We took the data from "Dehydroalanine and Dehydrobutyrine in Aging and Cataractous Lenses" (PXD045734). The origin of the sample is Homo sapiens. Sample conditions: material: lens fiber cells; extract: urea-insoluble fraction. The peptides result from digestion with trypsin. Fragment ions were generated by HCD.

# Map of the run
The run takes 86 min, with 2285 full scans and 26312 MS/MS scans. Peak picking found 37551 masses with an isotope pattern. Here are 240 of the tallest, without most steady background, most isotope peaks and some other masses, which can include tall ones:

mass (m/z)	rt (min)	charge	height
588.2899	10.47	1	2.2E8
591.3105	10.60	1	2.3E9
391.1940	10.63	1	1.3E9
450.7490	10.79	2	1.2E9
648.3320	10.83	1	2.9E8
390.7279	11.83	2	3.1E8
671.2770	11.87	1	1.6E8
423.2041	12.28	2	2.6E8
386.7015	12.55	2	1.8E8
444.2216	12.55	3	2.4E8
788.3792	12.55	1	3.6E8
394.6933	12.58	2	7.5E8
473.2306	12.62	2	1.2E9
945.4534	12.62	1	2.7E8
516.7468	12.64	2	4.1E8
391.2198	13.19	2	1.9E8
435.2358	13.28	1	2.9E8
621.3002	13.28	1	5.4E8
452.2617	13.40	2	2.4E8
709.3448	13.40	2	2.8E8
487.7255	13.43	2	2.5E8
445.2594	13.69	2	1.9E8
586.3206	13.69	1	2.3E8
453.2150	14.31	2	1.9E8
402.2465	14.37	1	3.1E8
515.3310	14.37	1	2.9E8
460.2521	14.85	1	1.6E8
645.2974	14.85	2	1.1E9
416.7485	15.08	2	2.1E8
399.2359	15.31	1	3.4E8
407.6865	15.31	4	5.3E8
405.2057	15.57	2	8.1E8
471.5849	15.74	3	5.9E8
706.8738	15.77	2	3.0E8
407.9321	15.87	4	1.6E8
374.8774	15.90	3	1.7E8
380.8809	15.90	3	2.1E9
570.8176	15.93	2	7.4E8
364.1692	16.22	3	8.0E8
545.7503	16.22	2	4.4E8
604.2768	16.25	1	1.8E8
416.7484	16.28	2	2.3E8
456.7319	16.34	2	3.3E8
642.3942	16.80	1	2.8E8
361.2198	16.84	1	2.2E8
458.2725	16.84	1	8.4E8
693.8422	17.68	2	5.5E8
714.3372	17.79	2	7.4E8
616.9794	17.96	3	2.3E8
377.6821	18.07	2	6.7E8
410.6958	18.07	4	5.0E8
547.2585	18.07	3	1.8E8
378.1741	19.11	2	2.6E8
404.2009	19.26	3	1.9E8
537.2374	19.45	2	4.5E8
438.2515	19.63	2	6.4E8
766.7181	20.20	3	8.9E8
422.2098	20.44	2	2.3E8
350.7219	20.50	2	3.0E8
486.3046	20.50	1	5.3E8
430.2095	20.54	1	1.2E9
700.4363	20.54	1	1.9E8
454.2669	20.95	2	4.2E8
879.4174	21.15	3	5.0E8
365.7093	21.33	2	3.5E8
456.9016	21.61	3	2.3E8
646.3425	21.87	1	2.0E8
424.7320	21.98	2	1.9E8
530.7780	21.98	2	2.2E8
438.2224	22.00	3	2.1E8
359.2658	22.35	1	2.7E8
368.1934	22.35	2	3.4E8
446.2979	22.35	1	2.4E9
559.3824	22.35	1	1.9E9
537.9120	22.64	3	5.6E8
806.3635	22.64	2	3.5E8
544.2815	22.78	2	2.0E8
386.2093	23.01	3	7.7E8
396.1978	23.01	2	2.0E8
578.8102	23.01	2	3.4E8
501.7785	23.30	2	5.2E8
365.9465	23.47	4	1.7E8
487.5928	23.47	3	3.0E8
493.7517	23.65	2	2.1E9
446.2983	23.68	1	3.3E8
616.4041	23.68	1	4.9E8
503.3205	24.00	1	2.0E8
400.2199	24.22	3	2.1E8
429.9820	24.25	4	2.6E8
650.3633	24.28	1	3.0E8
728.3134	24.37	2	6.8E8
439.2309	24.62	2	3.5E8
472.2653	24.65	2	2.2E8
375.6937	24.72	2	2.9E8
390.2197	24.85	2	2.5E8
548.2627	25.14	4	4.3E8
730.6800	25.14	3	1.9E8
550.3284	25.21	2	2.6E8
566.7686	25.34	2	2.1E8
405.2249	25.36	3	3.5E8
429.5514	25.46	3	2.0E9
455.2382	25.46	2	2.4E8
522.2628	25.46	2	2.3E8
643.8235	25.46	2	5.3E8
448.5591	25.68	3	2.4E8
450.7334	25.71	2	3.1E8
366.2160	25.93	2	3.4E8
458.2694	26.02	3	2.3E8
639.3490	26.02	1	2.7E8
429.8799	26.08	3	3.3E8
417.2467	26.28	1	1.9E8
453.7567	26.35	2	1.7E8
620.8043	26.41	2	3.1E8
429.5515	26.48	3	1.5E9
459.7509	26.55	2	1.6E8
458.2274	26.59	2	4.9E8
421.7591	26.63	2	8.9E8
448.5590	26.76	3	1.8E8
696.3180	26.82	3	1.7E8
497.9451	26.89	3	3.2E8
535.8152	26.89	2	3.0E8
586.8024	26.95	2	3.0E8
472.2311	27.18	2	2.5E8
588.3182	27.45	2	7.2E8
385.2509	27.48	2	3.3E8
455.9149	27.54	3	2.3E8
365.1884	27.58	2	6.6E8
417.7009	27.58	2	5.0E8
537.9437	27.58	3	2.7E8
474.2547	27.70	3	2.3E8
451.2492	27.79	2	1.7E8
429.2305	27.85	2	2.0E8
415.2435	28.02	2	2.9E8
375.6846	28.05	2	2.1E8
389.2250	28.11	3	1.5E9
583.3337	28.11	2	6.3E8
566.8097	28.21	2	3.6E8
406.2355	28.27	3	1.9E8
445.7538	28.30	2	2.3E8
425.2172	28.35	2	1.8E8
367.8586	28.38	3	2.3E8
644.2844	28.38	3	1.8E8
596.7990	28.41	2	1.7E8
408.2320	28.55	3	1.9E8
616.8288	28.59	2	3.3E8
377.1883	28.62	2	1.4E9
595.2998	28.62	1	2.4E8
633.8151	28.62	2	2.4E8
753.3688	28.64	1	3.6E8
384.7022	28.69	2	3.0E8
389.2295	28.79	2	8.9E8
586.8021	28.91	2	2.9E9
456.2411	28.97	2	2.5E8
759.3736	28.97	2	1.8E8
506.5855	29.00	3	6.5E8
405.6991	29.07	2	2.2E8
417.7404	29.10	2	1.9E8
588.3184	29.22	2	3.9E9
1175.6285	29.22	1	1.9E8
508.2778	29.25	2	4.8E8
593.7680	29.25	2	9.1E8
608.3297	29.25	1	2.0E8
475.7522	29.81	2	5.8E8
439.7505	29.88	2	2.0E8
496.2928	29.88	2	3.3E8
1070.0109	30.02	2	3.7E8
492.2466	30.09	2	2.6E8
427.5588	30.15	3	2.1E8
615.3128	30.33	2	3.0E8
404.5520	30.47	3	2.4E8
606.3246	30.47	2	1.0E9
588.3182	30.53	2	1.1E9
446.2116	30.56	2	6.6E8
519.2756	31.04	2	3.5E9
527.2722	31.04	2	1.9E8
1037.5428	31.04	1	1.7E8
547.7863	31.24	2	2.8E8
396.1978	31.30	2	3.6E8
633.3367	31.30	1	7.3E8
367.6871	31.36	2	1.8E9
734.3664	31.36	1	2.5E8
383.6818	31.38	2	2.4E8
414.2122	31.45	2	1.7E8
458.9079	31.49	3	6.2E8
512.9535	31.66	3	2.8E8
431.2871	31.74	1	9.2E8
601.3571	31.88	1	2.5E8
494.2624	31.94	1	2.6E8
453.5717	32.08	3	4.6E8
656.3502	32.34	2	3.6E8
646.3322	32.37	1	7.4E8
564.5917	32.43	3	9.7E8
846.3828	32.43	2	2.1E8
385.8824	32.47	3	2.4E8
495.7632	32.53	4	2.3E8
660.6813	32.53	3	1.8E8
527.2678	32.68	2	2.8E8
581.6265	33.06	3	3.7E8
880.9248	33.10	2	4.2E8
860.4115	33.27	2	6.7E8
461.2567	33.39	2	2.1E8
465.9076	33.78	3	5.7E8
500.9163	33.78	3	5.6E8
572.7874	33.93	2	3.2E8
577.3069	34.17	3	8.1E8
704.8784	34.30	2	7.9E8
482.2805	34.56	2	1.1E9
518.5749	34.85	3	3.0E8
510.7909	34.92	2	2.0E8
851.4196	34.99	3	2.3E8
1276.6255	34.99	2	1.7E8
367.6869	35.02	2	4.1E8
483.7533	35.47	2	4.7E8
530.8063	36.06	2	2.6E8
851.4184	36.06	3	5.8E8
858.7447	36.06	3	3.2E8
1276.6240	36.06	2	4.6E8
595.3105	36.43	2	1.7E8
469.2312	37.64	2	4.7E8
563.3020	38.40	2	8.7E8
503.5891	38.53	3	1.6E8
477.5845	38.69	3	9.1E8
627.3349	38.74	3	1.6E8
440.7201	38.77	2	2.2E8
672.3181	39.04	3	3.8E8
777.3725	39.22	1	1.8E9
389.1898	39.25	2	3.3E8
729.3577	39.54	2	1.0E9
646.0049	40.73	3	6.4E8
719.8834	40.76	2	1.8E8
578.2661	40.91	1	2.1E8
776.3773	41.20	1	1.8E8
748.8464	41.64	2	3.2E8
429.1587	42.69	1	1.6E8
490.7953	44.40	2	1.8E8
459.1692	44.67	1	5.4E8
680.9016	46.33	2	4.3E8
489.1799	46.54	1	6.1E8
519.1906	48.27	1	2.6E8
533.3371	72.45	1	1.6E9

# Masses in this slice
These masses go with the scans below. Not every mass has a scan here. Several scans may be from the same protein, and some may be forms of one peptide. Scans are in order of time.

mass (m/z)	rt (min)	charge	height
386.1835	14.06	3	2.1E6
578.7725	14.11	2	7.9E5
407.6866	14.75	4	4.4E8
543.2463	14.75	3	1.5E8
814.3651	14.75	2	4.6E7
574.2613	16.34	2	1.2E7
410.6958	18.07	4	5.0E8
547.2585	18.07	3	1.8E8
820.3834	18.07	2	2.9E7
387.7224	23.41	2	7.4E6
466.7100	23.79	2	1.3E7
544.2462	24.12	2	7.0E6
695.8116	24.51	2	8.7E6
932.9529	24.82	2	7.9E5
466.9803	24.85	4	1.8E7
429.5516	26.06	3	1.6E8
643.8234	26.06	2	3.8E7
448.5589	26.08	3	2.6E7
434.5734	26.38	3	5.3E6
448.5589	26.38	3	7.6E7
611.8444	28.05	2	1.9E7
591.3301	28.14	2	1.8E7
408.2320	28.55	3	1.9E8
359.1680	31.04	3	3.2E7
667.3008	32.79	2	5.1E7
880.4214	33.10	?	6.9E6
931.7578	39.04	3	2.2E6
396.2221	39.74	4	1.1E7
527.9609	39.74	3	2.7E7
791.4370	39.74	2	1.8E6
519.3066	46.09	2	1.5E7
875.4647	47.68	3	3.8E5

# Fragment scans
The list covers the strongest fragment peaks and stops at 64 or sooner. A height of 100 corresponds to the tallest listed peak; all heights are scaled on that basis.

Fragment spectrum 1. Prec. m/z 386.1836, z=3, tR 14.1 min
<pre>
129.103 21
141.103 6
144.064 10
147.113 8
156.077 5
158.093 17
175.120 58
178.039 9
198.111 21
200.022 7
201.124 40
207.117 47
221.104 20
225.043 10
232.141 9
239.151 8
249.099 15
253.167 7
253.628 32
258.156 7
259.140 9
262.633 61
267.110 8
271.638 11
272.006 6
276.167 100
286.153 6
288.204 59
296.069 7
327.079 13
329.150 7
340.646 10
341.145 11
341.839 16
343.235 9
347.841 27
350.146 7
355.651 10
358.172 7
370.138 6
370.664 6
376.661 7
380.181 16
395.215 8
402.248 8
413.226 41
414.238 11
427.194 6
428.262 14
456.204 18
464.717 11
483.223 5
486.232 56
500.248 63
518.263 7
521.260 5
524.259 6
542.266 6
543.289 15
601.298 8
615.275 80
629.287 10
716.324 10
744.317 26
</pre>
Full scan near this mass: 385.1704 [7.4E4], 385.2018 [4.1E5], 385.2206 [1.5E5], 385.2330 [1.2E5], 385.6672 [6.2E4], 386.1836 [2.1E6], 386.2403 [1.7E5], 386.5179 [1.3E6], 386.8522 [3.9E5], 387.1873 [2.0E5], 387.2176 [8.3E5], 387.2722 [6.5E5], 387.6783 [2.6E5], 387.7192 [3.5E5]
Proposed peptide: DLRN[Deamidated]DEHTR [99%]
Fragment matches: y1 175.120, y2 276.167, y3 413.226, y3^2 207.117, y4 542.266, y4^2 271.638, y5^2 329.150, y7^2 464.717, y8^2 521.260, y8^3 347.841, b4 500.248, b5 615.275, b6 744.317, y1-NH3 158.093, y2-H2O 258.156, y2-NH3 259.140, y3-H2O 395.215, y3-H2O^2 198.111, y4-H2O 524.259, y4-H2O^2 262.633, y7-NH3^2 456.204, b4-NH3 483.223, a2 201.124, a6 716.324, precursor-H2O^3 380.181, internal EH-H2O 249.099, internal EH 267.110

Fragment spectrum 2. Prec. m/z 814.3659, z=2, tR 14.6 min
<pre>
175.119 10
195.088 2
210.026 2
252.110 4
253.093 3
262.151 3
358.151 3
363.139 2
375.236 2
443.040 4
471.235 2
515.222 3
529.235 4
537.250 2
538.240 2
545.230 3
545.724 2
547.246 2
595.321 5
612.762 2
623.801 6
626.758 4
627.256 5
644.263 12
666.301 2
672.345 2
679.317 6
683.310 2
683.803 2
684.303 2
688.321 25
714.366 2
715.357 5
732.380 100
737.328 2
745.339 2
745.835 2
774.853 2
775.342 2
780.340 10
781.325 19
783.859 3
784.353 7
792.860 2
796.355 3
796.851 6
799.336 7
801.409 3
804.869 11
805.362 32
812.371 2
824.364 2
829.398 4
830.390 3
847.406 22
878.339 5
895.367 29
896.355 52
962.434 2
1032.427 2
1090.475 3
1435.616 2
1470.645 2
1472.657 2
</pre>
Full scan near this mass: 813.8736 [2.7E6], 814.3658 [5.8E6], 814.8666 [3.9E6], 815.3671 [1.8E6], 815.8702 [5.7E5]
Proposed peptide: HN[Deamidated]ERQDDHGYISR [90%]
Fragment matches: y1 175.119, y2 262.151, y3 375.236, y5 595.321, y6 732.380, y7 847.406, y8 962.434, y10^2 623.801, y11^2 688.321, y12^2 745.835, b2 253.093, b4 538.240, b5 666.301, b6 781.325, b7 896.355, b9^2 545.724, b10^2 627.256, y6-H2O 714.366, y6-NH3 715.357, y7-H2O 829.398, y11-H2O^2 679.317, y12-H2O 1472.657, y12-NH3^2 737.328, b7-H2O 878.339, precursor-H2O^2 805.362, internal HG 195.088, internal HGY 358.151, internal HGYI 471.235, internal RQDD 515.222, internal N[Deamidated]ERQ 529.235

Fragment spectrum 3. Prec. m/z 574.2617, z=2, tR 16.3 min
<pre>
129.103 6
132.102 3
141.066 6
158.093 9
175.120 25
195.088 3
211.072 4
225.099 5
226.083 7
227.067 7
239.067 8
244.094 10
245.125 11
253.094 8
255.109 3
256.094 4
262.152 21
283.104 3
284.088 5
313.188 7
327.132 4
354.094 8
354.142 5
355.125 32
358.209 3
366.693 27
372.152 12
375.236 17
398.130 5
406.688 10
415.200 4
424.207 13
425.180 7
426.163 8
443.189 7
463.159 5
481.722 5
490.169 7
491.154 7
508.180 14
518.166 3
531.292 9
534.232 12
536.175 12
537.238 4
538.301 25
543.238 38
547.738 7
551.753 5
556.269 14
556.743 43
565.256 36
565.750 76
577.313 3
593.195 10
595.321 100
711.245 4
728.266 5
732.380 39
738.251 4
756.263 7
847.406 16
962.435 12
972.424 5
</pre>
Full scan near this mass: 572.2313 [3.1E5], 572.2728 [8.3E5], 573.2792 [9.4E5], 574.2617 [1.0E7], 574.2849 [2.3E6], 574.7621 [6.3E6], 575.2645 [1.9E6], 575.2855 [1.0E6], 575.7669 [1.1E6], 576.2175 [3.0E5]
Relative to scan 2, the neutral mass is about 480.21 Da lighter. The peaks in common include that scan's y1, y2, y3, y5, y6, y7 and y8.
Proposed peptide: [Carbamidomethyl]-QDDHGYISR [60%]
Fragment matches: y1 175.120, y2 262.152, y3 375.236, y4 538.301, y5 595.321, y6 732.380, y6^2 366.693, y7 847.406, y7^2 424.207, y8 962.435, y8^2 481.722, y2-NH3 245.125, y3-NH3 358.209, y5-H2O 577.313, y7-H2O^2 415.200, b2-H2O 283.104, b2-NH3 284.088, b3-H2O 398.130, b4-NH3 536.175, b5-NH3 593.195, b6-NH3 756.263, a1 158.093, precursor-H2O^2 565.256, precursor-NH3^2 565.750, internal HG 195.088, internal DH-CO 225.099, internal DH 253.094

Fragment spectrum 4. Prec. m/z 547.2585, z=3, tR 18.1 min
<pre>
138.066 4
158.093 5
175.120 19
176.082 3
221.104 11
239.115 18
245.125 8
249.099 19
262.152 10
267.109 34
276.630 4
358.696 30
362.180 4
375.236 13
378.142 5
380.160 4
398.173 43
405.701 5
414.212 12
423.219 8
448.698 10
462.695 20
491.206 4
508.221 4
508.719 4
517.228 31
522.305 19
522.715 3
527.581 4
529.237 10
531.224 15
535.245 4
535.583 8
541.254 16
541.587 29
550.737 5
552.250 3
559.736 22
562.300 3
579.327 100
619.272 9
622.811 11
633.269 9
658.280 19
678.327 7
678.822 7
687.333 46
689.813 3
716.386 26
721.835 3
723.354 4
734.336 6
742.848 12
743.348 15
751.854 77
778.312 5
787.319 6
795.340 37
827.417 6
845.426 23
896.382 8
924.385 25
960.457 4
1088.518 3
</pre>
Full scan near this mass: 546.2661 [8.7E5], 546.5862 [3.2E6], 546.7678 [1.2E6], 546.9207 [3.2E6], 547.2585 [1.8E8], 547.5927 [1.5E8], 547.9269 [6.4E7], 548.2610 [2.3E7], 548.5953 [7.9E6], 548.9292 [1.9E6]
Proposed peptide: HEERQDEHGFISR [99%]
Fragment matches: y1 175.120, y2 262.152, y3 375.236, y4 522.305, y5 579.327, y6 716.386, y6^2 358.696, y7 845.426, y7^2 423.219, y8 960.457, y9 1088.518, y10^2 622.811, y11^2 687.333, y12^2 751.854, b2 267.109, b4 552.250, b4^2 276.630, b6 795.340, b6^2 398.173, b7 924.385, b7^2 462.695, b8^2 531.224, b9^2 559.736, b10^2 633.269, b11^2 689.813, y1-NH3 158.093, y2-NH3 245.125, y5-NH3 562.300, y7-H2O 827.417, y7-H2O^2 414.212, y11-H2O^2 678.327, y11-NH3^2 678.822, y12-H2O^2 742.848, y12-NH3^2 743.348, b2-H2O 249.099, b3-H2O 378.142, b6-NH3 778.312, b8-NH3^2 522.715, a2 239.115, a7 896.382, precursor-H2O^3 541.254, precursor-NH3^3 541.587, internal ERQD 529.237

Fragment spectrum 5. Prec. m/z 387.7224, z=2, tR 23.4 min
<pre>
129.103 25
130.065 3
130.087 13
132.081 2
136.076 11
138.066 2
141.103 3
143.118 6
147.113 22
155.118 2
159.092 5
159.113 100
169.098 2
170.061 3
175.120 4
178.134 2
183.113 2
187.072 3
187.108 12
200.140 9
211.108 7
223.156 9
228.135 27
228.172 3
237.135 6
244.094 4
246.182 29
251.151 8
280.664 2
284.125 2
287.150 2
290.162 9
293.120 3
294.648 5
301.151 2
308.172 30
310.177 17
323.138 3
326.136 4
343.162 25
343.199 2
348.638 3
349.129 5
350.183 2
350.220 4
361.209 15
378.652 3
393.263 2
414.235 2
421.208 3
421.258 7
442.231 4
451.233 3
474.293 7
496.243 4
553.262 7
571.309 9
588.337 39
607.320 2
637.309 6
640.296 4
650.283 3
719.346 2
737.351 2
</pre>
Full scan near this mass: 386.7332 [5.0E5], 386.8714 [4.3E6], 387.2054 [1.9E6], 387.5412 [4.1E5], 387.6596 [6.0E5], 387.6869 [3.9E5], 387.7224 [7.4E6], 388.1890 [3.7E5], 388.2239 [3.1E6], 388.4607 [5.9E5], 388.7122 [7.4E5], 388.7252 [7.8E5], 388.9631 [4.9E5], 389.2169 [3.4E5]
Proposed peptide: SVNLDVK [99%]
Fragment matches: y1 147.113, y2 246.182, y3 361.209, y4 474.293, y5 588.337, b2 187.108, b3 301.151, b4 414.235, y1-H2O 129.103, y1-NH3 130.087, y2-H2O 228.172, y3-H2O 343.199, y5-NH3 571.309, b2-H2O 169.098, b3-NH3 284.125, a2 159.113, internal NL-CO 200.140, internal NL 228.135, internal NLD 343.162, internal VNLD 442.231

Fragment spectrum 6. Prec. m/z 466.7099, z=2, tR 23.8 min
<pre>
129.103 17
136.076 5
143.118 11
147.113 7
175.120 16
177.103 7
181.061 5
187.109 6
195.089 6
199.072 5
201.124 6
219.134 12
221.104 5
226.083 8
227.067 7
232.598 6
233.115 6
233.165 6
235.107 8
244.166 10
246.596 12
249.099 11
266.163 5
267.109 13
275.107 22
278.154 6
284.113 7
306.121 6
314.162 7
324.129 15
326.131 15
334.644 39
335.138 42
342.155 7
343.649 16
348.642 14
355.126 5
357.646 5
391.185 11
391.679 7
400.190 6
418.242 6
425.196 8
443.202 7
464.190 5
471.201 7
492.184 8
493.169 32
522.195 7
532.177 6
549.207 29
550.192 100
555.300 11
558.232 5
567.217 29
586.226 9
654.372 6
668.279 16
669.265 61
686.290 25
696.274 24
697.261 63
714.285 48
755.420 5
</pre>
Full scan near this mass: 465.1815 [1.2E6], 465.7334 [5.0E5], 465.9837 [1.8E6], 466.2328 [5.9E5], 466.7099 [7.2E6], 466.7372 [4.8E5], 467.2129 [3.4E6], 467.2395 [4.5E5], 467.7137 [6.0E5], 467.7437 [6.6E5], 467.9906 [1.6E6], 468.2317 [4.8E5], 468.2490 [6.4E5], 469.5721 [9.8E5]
Proposed peptide: no reliable match

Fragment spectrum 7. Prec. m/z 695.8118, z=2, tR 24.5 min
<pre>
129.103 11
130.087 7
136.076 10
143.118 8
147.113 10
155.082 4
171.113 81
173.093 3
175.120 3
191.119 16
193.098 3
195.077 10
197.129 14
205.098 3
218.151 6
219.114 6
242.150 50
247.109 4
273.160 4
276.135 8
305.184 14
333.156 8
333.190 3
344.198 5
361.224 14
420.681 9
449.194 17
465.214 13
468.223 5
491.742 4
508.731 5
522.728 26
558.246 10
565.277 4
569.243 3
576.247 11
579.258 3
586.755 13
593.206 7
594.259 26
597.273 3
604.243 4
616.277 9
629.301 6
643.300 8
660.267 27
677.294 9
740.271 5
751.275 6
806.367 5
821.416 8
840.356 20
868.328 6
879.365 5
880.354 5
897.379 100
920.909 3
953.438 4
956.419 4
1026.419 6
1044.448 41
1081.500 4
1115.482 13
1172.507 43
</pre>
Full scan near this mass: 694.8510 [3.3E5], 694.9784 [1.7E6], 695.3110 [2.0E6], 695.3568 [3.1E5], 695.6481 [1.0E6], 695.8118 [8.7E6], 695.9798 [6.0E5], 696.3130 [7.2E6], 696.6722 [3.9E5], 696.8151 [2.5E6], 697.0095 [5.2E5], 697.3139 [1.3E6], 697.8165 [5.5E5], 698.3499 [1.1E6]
Proposed peptide: unidentified

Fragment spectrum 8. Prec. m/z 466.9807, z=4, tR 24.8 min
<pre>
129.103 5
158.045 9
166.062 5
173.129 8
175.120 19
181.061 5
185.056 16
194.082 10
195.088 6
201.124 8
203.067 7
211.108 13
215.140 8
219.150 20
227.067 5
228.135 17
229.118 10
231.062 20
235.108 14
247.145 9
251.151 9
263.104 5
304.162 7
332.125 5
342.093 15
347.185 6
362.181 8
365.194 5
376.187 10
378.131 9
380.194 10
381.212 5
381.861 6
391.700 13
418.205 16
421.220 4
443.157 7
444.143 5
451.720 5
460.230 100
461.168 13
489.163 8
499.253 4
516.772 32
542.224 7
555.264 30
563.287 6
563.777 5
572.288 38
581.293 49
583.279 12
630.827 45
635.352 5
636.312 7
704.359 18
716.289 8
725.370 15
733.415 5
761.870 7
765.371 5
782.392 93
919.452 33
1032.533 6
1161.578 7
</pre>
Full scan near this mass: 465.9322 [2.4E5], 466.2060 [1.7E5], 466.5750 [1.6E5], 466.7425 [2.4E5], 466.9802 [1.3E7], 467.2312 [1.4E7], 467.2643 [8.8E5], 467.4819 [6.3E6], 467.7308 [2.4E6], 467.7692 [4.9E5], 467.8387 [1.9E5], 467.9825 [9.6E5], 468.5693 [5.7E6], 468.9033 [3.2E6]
Proposed peptide: VQDDFVEIHGK[Acetyl]HNER [90%]
Fragment matches: y1 175.120, y2 304.162, y3 418.205, y4 555.264, y5 725.370, y6 782.392, y6^2 391.700, y7 919.452, y7^2 460.230, y8 1032.533, y8^2 516.772, y9 1161.578, y9^2 581.293, y10^2 630.827, y11^2 704.359, y12^2 761.870, b2 228.135, y6-NH3 765.371, y7-NH3^2 451.720, y9-H2O^2 572.288, b2-NH3 211.108, internal HG 195.088, internal VE-CO 201.124, internal DD-CO 203.067, internal FV-CO 219.150, internal VE 229.118, internal DD 231.062, internal DF-CO 235.108, internal FV 247.145, internal IH 251.151, internal DF 263.104, internal EIH-H2O 362.181, internal HGK[Acetyl] 365.194, internal FVE 376.187, internal DDF 378.131, internal EIH 380.194

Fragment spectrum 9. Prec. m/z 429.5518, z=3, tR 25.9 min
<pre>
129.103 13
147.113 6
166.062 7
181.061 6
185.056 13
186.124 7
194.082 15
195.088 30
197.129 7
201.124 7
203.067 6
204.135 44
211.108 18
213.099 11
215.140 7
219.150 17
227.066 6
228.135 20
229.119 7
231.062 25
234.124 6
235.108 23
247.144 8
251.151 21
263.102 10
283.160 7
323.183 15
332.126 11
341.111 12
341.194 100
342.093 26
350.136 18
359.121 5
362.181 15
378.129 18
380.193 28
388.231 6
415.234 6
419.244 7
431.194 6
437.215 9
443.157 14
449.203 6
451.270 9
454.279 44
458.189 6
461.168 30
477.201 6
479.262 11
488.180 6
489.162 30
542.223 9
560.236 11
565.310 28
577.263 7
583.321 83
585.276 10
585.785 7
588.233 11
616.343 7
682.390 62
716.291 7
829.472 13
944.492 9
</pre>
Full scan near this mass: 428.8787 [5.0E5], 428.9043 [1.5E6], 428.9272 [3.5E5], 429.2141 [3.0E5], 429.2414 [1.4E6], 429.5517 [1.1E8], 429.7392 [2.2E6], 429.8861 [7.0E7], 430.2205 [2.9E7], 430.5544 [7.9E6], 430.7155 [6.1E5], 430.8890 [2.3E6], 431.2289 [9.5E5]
Against scan 8, this peptide measures about 578.26 Da lighter. Shared peaks include that scan's b2. Moved by the same mass: scan 8's y5 to 147.113 (y1 here), y6 to 204.135 (y2 here), y7 to 341.194 (y3 here), y8 to 454.279 (y4 here), y9 to 583.321 (y5 here).
Proposed peptide: VQDDFVEIHGK [99%]
Fragment matches: y1 147.113, y2 204.135, y3 341.194, y4 454.279, y5 583.321, y6 682.390, y7^2 415.234, y8 944.492, b2 228.135, b4 458.189, y1-H2O 129.103, y2-H2O 186.124, y3-H2O 323.183, y5-H2O 565.310, y5-H2O^2 283.160, b2-NH3 211.108, b5-NH3 588.233, internal HG 195.088, internal VE-CO 201.124, internal DD-CO 203.067, internal FV-CO 219.150, internal VE 229.119, internal DD 231.062, internal DF-CO 235.108, internal FV 247.144, internal IH 251.151, internal DF 263.102, internal QDD 359.121, internal EIH-H2O 362.181, internal DDF 378.129, internal EIH 380.193, internal EIHG 437.215, internal DDFV 477.201, internal VEIH 479.262

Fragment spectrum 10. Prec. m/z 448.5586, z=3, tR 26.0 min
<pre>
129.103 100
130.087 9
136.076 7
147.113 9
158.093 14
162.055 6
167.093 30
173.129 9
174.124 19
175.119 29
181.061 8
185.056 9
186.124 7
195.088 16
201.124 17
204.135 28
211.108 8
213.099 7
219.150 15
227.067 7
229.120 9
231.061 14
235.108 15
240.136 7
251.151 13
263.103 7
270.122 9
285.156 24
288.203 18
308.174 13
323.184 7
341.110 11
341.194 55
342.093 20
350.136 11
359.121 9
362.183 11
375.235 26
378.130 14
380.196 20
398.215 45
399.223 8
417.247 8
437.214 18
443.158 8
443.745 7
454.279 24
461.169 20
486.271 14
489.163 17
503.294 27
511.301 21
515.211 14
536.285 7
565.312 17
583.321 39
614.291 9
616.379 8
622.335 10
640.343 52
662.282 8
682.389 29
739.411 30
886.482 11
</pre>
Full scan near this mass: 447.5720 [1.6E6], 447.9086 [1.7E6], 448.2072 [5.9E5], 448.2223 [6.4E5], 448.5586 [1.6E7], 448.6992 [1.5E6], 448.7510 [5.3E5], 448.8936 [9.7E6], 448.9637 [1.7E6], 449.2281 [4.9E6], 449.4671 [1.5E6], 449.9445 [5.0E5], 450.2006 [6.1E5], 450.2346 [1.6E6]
Against scan 9, the neutral mass is about 57.02 Da heavier. Recurring here: that scan's y1, y2, y3, y4, y5 and y6. Moved by the same mass: that scan's b2 to 285.156, b4 to 515.211.
Proposed peptide: [Carbamidomethyl]-VQDDFVEIHGK [70%]
Fragment matches: y1 147.113, y2 204.135, y3 341.194, y4 454.279, y5 583.321, y6 682.389, b2 285.156, b4 515.211, b5 662.282, y1-NH3 130.087, y2-H2O 186.124, y3-H2O 323.184, y5-H2O 565.312, a1 129.103, internal IHG 308.174, internal QDD 359.121, internal EIH-H2O 362.183, internal DDF 378.130, internal EIH 380.196, internal EIHG 437.214

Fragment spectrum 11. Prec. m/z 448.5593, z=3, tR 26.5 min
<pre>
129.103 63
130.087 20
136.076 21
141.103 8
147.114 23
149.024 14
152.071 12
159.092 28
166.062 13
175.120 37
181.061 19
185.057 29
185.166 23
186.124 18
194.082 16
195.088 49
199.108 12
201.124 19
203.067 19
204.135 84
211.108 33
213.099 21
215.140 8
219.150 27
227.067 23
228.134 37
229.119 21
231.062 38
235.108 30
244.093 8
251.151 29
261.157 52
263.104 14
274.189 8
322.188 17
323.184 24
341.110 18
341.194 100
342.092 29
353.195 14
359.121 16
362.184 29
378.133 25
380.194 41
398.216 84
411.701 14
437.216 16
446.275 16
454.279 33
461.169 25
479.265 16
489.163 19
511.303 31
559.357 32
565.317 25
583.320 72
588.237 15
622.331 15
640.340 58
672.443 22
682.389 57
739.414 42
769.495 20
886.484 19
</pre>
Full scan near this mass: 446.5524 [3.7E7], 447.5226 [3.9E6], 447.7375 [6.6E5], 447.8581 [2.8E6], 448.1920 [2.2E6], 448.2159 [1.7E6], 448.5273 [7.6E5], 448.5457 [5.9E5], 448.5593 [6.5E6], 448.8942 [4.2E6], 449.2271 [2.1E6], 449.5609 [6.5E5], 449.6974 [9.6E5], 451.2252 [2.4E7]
Proposed peptide: VQDDFVE[Carbamidomethyl]IHGK [50%]; else VQDDFVEIH[Carbamidomethyl]GK [20%]
The fragments leave the site open.
Fragment matches (top candidate): y1 147.114, y2 204.135, y3 341.194, y4 454.279, y5 640.340, y6 739.414, y7 886.484, b2 228.134, y1-H2O 129.103, y1-NH3 130.087, y2-H2O 186.124, y3-H2O 323.184, y5-H2O 622.331, b2-NH3 211.108, b5-NH3 588.237, internal QDD 359.121, internal DDF 378.133, internal E[Carbamidomethyl]IH 437.216

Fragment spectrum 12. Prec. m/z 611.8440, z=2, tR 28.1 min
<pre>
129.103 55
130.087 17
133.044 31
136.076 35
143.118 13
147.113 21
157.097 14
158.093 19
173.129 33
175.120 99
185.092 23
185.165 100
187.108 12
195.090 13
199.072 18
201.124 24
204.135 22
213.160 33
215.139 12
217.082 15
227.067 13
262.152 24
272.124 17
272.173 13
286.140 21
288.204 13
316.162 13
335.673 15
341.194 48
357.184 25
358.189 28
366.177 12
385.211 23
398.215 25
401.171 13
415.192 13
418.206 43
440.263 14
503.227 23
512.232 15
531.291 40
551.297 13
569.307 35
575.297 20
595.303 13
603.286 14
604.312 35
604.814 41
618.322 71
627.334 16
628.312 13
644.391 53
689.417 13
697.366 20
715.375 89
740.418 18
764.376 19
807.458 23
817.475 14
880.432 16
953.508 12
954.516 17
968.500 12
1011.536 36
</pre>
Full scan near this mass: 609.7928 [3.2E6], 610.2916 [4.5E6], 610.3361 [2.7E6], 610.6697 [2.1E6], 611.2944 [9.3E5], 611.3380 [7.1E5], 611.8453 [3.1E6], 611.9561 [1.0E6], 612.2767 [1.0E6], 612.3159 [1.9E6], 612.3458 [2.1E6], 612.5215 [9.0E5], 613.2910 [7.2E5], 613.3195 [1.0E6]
Proposed peptide: [Carbamidomethyl]-VLGDVIEVHGK [55%]; else VLGD[Carbamidomethyl]VIEVHGK [10%]
The fragments leave the site open.
Fragment matches (top candidate): y1 147.113, y2 204.135, y3 341.194, y4 440.263, y5 569.307, y9 953.508, b1 157.097, y1-NH3 130.087, y2-NH3 187.108, y5-H2O 551.297, a1 129.103

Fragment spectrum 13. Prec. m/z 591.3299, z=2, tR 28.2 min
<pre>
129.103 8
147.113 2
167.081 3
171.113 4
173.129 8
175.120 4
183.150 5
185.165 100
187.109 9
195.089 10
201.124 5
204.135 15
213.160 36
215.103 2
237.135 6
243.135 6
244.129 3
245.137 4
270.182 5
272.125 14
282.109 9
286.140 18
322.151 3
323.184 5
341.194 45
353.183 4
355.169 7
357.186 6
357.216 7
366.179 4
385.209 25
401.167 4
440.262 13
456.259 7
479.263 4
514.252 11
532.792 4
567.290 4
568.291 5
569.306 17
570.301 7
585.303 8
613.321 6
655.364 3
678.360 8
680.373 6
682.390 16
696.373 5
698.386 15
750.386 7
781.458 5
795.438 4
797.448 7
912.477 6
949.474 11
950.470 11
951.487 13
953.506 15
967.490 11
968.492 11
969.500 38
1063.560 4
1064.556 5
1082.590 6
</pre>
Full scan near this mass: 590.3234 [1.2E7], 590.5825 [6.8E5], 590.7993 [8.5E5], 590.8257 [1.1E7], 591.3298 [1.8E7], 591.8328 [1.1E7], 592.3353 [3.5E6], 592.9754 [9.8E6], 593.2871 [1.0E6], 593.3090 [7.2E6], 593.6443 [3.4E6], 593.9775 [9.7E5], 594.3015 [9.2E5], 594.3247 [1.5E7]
Proposed peptide: no confident match

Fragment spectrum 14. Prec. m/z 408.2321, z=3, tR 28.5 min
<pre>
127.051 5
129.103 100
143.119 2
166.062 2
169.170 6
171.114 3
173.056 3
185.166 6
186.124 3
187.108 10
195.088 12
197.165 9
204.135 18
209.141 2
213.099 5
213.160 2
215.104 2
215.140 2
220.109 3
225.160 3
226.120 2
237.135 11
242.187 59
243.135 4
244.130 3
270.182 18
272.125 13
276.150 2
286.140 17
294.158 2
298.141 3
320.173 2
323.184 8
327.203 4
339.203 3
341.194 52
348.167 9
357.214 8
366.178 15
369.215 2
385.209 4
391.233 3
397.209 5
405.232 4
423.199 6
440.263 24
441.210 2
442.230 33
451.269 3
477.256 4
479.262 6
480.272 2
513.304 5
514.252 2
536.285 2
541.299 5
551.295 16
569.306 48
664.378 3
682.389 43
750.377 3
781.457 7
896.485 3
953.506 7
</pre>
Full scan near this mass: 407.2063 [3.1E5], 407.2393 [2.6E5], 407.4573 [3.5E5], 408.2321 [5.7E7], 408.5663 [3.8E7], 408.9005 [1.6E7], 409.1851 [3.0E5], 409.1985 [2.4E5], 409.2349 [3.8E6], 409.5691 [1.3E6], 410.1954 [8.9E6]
Proposed peptide: [Carbamidomethyl]-VLGDVIEVHGK [70%]
Fragment matches: y2 204.135, y3 341.194, y4 440.263, y5 569.306, y6 682.389, y7 781.457, y7^2 391.233, y8 896.485, y9 953.506, y9^2 477.256, b2 270.182, b3 327.203, b4 442.230, b5 541.299, y2-H2O 186.124, y2-NH3 187.108, y3-H2O 323.184, y5-H2O 551.295, y5-H2O^2 276.150, y6-H2O 664.378, a1 129.103, a2 242.187, a5 513.304, internal LG-CO 143.119, internal LG 171.114, internal GD 173.056, internal VI-CO 185.166, internal HG 195.088, internal VH-CO 209.141, internal VI 213.160, internal DV 215.104, internal IE-CO 215.140, internal VH 237.135, internal IE 243.135, internal GDV 272.125, internal LGD 286.140, internal VHG 294.158, internal EVH-H2O 348.167, internal EVH 366.178, internal LGDV 385.209, internal EVHG 423.199, internal IEVH 479.262

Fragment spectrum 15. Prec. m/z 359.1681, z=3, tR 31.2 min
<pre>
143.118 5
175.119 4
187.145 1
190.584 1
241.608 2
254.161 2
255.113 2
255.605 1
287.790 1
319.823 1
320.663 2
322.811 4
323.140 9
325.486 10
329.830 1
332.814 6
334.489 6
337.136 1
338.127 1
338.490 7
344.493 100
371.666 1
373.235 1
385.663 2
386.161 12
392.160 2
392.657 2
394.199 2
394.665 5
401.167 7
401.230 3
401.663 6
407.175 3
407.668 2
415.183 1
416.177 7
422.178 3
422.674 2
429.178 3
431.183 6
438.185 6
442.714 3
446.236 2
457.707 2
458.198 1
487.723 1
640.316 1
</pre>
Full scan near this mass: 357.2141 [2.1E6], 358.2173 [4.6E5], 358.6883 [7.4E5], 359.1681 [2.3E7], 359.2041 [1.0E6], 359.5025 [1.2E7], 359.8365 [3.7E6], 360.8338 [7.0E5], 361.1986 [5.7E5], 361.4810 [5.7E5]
Proposed peptide: unknown

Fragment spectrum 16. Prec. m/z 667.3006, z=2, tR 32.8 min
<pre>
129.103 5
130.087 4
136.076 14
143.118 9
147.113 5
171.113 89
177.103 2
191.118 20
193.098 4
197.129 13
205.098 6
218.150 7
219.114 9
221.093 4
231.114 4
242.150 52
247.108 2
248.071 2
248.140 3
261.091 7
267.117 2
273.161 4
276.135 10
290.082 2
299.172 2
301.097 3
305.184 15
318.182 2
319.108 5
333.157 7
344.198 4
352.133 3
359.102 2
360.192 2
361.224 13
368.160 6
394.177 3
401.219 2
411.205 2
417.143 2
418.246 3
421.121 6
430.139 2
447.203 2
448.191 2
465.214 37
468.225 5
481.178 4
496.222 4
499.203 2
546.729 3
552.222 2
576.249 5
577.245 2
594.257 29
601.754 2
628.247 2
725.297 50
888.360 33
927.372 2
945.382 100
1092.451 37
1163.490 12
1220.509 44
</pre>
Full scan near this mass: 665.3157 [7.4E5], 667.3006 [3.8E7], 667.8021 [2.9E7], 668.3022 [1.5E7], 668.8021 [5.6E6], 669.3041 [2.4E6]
Proposed peptide: IGAFGYMEC[Carbamidomethyl]SAK [99%]
Fragment matches: y1 147.113, y2 218.150, y3 305.184, y4 465.214, y5 594.257, y6 725.297, y7 888.360, y8 945.382, y9 1092.451, y9^2 546.729, y10 1163.490, y11 1220.509, b2 171.113, b3 242.150, y1-H2O 129.103, y1-NH3 130.087, y4-H2O 447.203, y4-NH3 448.191, y5-H2O 576.249, y8-H2O 927.372, y11-H2O^2 601.754, a2 143.118, internal FG-CO 177.103, internal AF-CO 191.118, internal GY-CO 193.098, internal FG 205.098, internal AF 219.114, internal GY 221.093, internal C[Carbamidomethyl]S 248.071, internal ME 261.091, internal GAF 276.135, internal EC[Carbamidomethyl] 290.082, internal C[Carbamidomethyl]SA-H2O 301.097, internal C[Carbamidomethyl]SA 319.108, internal GAFG 333.157, internal GYM 352.133, internal FGY 368.160, internal MEC[Carbamidomethyl] 421.121, internal GYME 481.178, internal FGYM 499.203, immonium Y 136.076

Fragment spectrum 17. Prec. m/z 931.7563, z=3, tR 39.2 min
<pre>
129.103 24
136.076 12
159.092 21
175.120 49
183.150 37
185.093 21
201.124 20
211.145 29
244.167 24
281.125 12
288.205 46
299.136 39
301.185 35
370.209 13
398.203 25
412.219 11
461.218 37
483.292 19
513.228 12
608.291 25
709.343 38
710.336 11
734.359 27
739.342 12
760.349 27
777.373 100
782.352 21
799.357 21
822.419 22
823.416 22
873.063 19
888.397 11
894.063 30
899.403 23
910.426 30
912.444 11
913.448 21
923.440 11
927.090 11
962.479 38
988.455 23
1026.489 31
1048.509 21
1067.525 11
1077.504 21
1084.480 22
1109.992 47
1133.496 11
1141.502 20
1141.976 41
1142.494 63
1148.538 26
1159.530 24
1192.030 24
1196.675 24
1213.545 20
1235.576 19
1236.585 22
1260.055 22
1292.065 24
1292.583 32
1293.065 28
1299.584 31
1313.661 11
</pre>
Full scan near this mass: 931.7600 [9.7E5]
Proposed peptide: none found

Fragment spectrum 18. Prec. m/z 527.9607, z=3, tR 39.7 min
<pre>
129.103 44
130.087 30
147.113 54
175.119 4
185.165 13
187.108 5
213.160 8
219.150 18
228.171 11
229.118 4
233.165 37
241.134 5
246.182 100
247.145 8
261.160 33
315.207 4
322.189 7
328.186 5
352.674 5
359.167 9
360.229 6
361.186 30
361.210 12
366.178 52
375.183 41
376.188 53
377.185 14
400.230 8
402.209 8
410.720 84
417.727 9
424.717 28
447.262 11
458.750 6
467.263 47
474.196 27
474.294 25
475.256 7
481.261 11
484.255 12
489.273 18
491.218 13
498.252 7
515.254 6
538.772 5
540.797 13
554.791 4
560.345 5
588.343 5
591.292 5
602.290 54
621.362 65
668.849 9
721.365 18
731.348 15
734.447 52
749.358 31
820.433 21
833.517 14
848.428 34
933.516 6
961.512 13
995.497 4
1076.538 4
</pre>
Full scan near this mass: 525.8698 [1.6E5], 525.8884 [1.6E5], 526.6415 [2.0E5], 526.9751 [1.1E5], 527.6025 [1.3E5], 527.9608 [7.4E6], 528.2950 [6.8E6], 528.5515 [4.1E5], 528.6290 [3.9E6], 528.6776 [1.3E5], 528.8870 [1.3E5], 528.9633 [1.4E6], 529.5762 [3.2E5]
Proposed peptide: SDRDKFVIFLDVK [99%]
Fragment matches: y1 147.113, y2 246.182, y3 361.210, y4 474.294, y5 621.362, y6 734.447, y7 833.517, b3 359.167, b4 474.196, b5 602.290, b6 749.358, b6^2 375.183, b7 848.428, b7^2 424.717, b8 961.512, b8^2 481.261, b9^2 554.791, b11^2 668.849, y1-H2O 129.103, y1-NH3 130.087, y2-H2O 228.171, b6-H2O 731.348, b6-H2O^2 366.178, a6 721.365, a7 820.433, a8 933.516, internal VI-CO 185.165, internal VI 213.160, internal FV-CO 219.150, internal LD 229.118, internal IF-CO 233.165, internal FV 247.145, internal IF 261.160, internal LDV 328.186, internal FVI 360.229, internal FLD 376.188, internal RDK 400.230, internal FLDV 475.256, internal IFLD 489.273

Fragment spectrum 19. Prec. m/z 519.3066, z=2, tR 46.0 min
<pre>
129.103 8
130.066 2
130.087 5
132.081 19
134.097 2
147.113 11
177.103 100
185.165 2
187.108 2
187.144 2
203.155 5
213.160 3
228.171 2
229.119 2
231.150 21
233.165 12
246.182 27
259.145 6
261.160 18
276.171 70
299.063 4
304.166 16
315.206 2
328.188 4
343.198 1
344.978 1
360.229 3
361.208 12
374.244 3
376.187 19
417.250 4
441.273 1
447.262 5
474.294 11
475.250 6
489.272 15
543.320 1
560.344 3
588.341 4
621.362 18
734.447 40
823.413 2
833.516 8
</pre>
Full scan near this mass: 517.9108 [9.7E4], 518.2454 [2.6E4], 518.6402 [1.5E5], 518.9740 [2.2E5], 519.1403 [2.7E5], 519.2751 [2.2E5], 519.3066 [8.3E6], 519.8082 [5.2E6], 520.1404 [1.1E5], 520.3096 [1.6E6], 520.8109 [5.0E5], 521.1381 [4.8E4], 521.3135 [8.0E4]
Relative to scan 18, this peptide measures about 544.26 Da lighter. Recurring here: that scan's y1, y2, y3, y4, y5, y6 and y7. Moved by the same mass: scan 18's b7 to 304.166 (b2 here), b8 to 417.250 (b3 here).
Proposed peptide: [Carbamidomethyl]-FVIFLDVK [85%]
Fragment matches: y1 147.113, y2 246.182, y3 361.208, y4 474.294, y5 621.362, y6 734.447, y7 833.516, b2 304.166, b3 417.250, y1-H2O 129.103, y1-NH3 130.087, y2-H2O 228.171, y3-H2O 343.198, a1 177.103, a2 276.171, internal VI-CO 185.165, internal VI 213.160, internal LD 229.119, internal IF-CO 233.165, internal IF 261.160, internal LDV 328.188, internal VIF 360.229, internal IFL 374.244, internal FLD 376.187, internal IFLD 489.272

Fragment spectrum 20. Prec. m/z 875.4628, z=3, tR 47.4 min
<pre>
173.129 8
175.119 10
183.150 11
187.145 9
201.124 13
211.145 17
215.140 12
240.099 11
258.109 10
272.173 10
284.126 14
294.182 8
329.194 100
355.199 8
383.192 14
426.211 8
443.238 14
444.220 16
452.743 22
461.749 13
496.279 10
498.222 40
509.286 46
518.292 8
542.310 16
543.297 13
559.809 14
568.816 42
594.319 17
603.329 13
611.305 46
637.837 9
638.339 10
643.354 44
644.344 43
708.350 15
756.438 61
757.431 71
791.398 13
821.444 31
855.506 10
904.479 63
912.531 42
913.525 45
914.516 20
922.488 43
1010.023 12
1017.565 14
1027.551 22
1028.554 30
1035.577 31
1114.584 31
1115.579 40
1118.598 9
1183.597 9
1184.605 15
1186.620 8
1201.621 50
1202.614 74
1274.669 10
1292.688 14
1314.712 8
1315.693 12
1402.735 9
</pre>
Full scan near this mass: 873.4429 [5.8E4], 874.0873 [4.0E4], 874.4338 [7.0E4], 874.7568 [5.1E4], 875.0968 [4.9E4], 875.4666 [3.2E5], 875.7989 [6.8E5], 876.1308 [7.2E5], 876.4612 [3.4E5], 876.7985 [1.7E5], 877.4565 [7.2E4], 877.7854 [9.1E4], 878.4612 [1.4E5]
Proposed peptide: IPADVDPLTITSSLSSDGVLTVNGPR [98%]
Fragment matches: y1 175.119, y2 272.173, y3 329.194, y4 443.238, y5 542.310, y6 643.354, y7 756.438, y8 855.506, y9 912.531, y10 1027.551, y11 1114.584, y12 1201.621, y13 1314.712, b2 211.145, b5 496.279, b6 611.305, b8 821.444, b9 922.488, b10 1035.577, y4-NH3 426.211, y12-NH3 1184.605, b9-H2O 904.479, b10-H2O 1017.565, b13-H2O 1292.688, a2 183.150, internal SL-CO 173.129, internal LT-CO 187.145, internal SL 201.124, internal LT 215.140, internal PAD 284.126, internal PADV 383.192, internal PADVD 498.222, y11+i 1115.579

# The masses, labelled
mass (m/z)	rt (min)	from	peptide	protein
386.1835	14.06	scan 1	DLRN[Deamidated]DEHTR	RHOA
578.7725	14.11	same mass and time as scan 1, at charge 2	DLRN[Deamidated]DEHTR	RHOA
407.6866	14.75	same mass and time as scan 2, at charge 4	HN[Deamidated]ERQDDHGYISR	CRYAA
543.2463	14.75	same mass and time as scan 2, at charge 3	HN[Deamidated]ERQDDHGYISR	CRYAA
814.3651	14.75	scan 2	HN[Deamidated]ERQDDHGYISR	CRYAA
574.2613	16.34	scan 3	[Carbamidomethyl]-QDDHGYISR (uncertain)	CRYAA, if the peptide is right
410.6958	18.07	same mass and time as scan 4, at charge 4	HEERQDEHGFISR	CRYAB
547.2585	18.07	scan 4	HEERQDEHGFISR	CRYAB
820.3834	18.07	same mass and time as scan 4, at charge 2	HEERQDEHGFISR	CRYAB
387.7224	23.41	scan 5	SVNLDVK	CRYAB
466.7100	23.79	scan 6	unknown	-
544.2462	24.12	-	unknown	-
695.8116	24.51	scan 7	unknown	-
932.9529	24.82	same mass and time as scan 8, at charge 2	VQDDFVEIHGK[Acetyl]HNER	CRYAA
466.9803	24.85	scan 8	VQDDFVEIHGK[Acetyl]HNER	CRYAA
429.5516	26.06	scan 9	VQDDFVEIHGK	CRYAA
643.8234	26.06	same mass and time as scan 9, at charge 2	VQDDFVEIHGK	CRYAA
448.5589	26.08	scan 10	[Carbamidomethyl]-VQDDFVEIHGK (uncertain)	CRYAA, if the peptide is right
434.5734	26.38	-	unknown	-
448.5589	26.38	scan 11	VQDDFVE[Carbamidomethyl]IHGK (only a guess)	CRYAA, if the peptide is right
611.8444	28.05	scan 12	[Carbamidomethyl]-VLGDVIEVHGK (uncertain)	CRYAB, if the peptide is right
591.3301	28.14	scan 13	unknown	-
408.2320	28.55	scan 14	[Carbamidomethyl]-VLGDVIEVHGK (uncertain)	CRYAB, if the peptide is right
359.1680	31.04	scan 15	unknown	-
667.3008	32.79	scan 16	IGAFGYMEC[Carbamidomethyl]SAK	RHOA
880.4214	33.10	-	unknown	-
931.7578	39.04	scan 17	unknown	-
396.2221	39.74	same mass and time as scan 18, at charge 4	SDRDKFVIFLDVK	CRYAA
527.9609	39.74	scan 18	SDRDKFVIFLDVK	CRYAA
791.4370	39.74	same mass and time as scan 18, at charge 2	SDRDKFVIFLDVK	CRYAA
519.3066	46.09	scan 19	[Carbamidomethyl]-FVIFLDVK	CRYAA
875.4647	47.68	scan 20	IPADVDPLTITSSLSSDGVLTVNGPR	CRYAB

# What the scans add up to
- Scans 1 and 16: 2 peptides of Transforming protein RhoA (RHOA, P61586). These scans cover residues 120-128 and 151-162 of its 193 residues.
- Scans 2, 8, 9, 18 and 19: 5 peptides of Alpha-crystallin A chain (CRYAA, P02489). These scans cover residues 66-78 and 89-112 of its 173 residues. Scans 3, 10 and 11 may belong here too.
- Scans 4, 5 and 20: 3 peptides of Alpha-crystallin B chain (CRYAB, P02511). These scans cover residues 76-82, 104-116 and 124-149 of its 175 residues. Scans 12 and 14 may belong here too.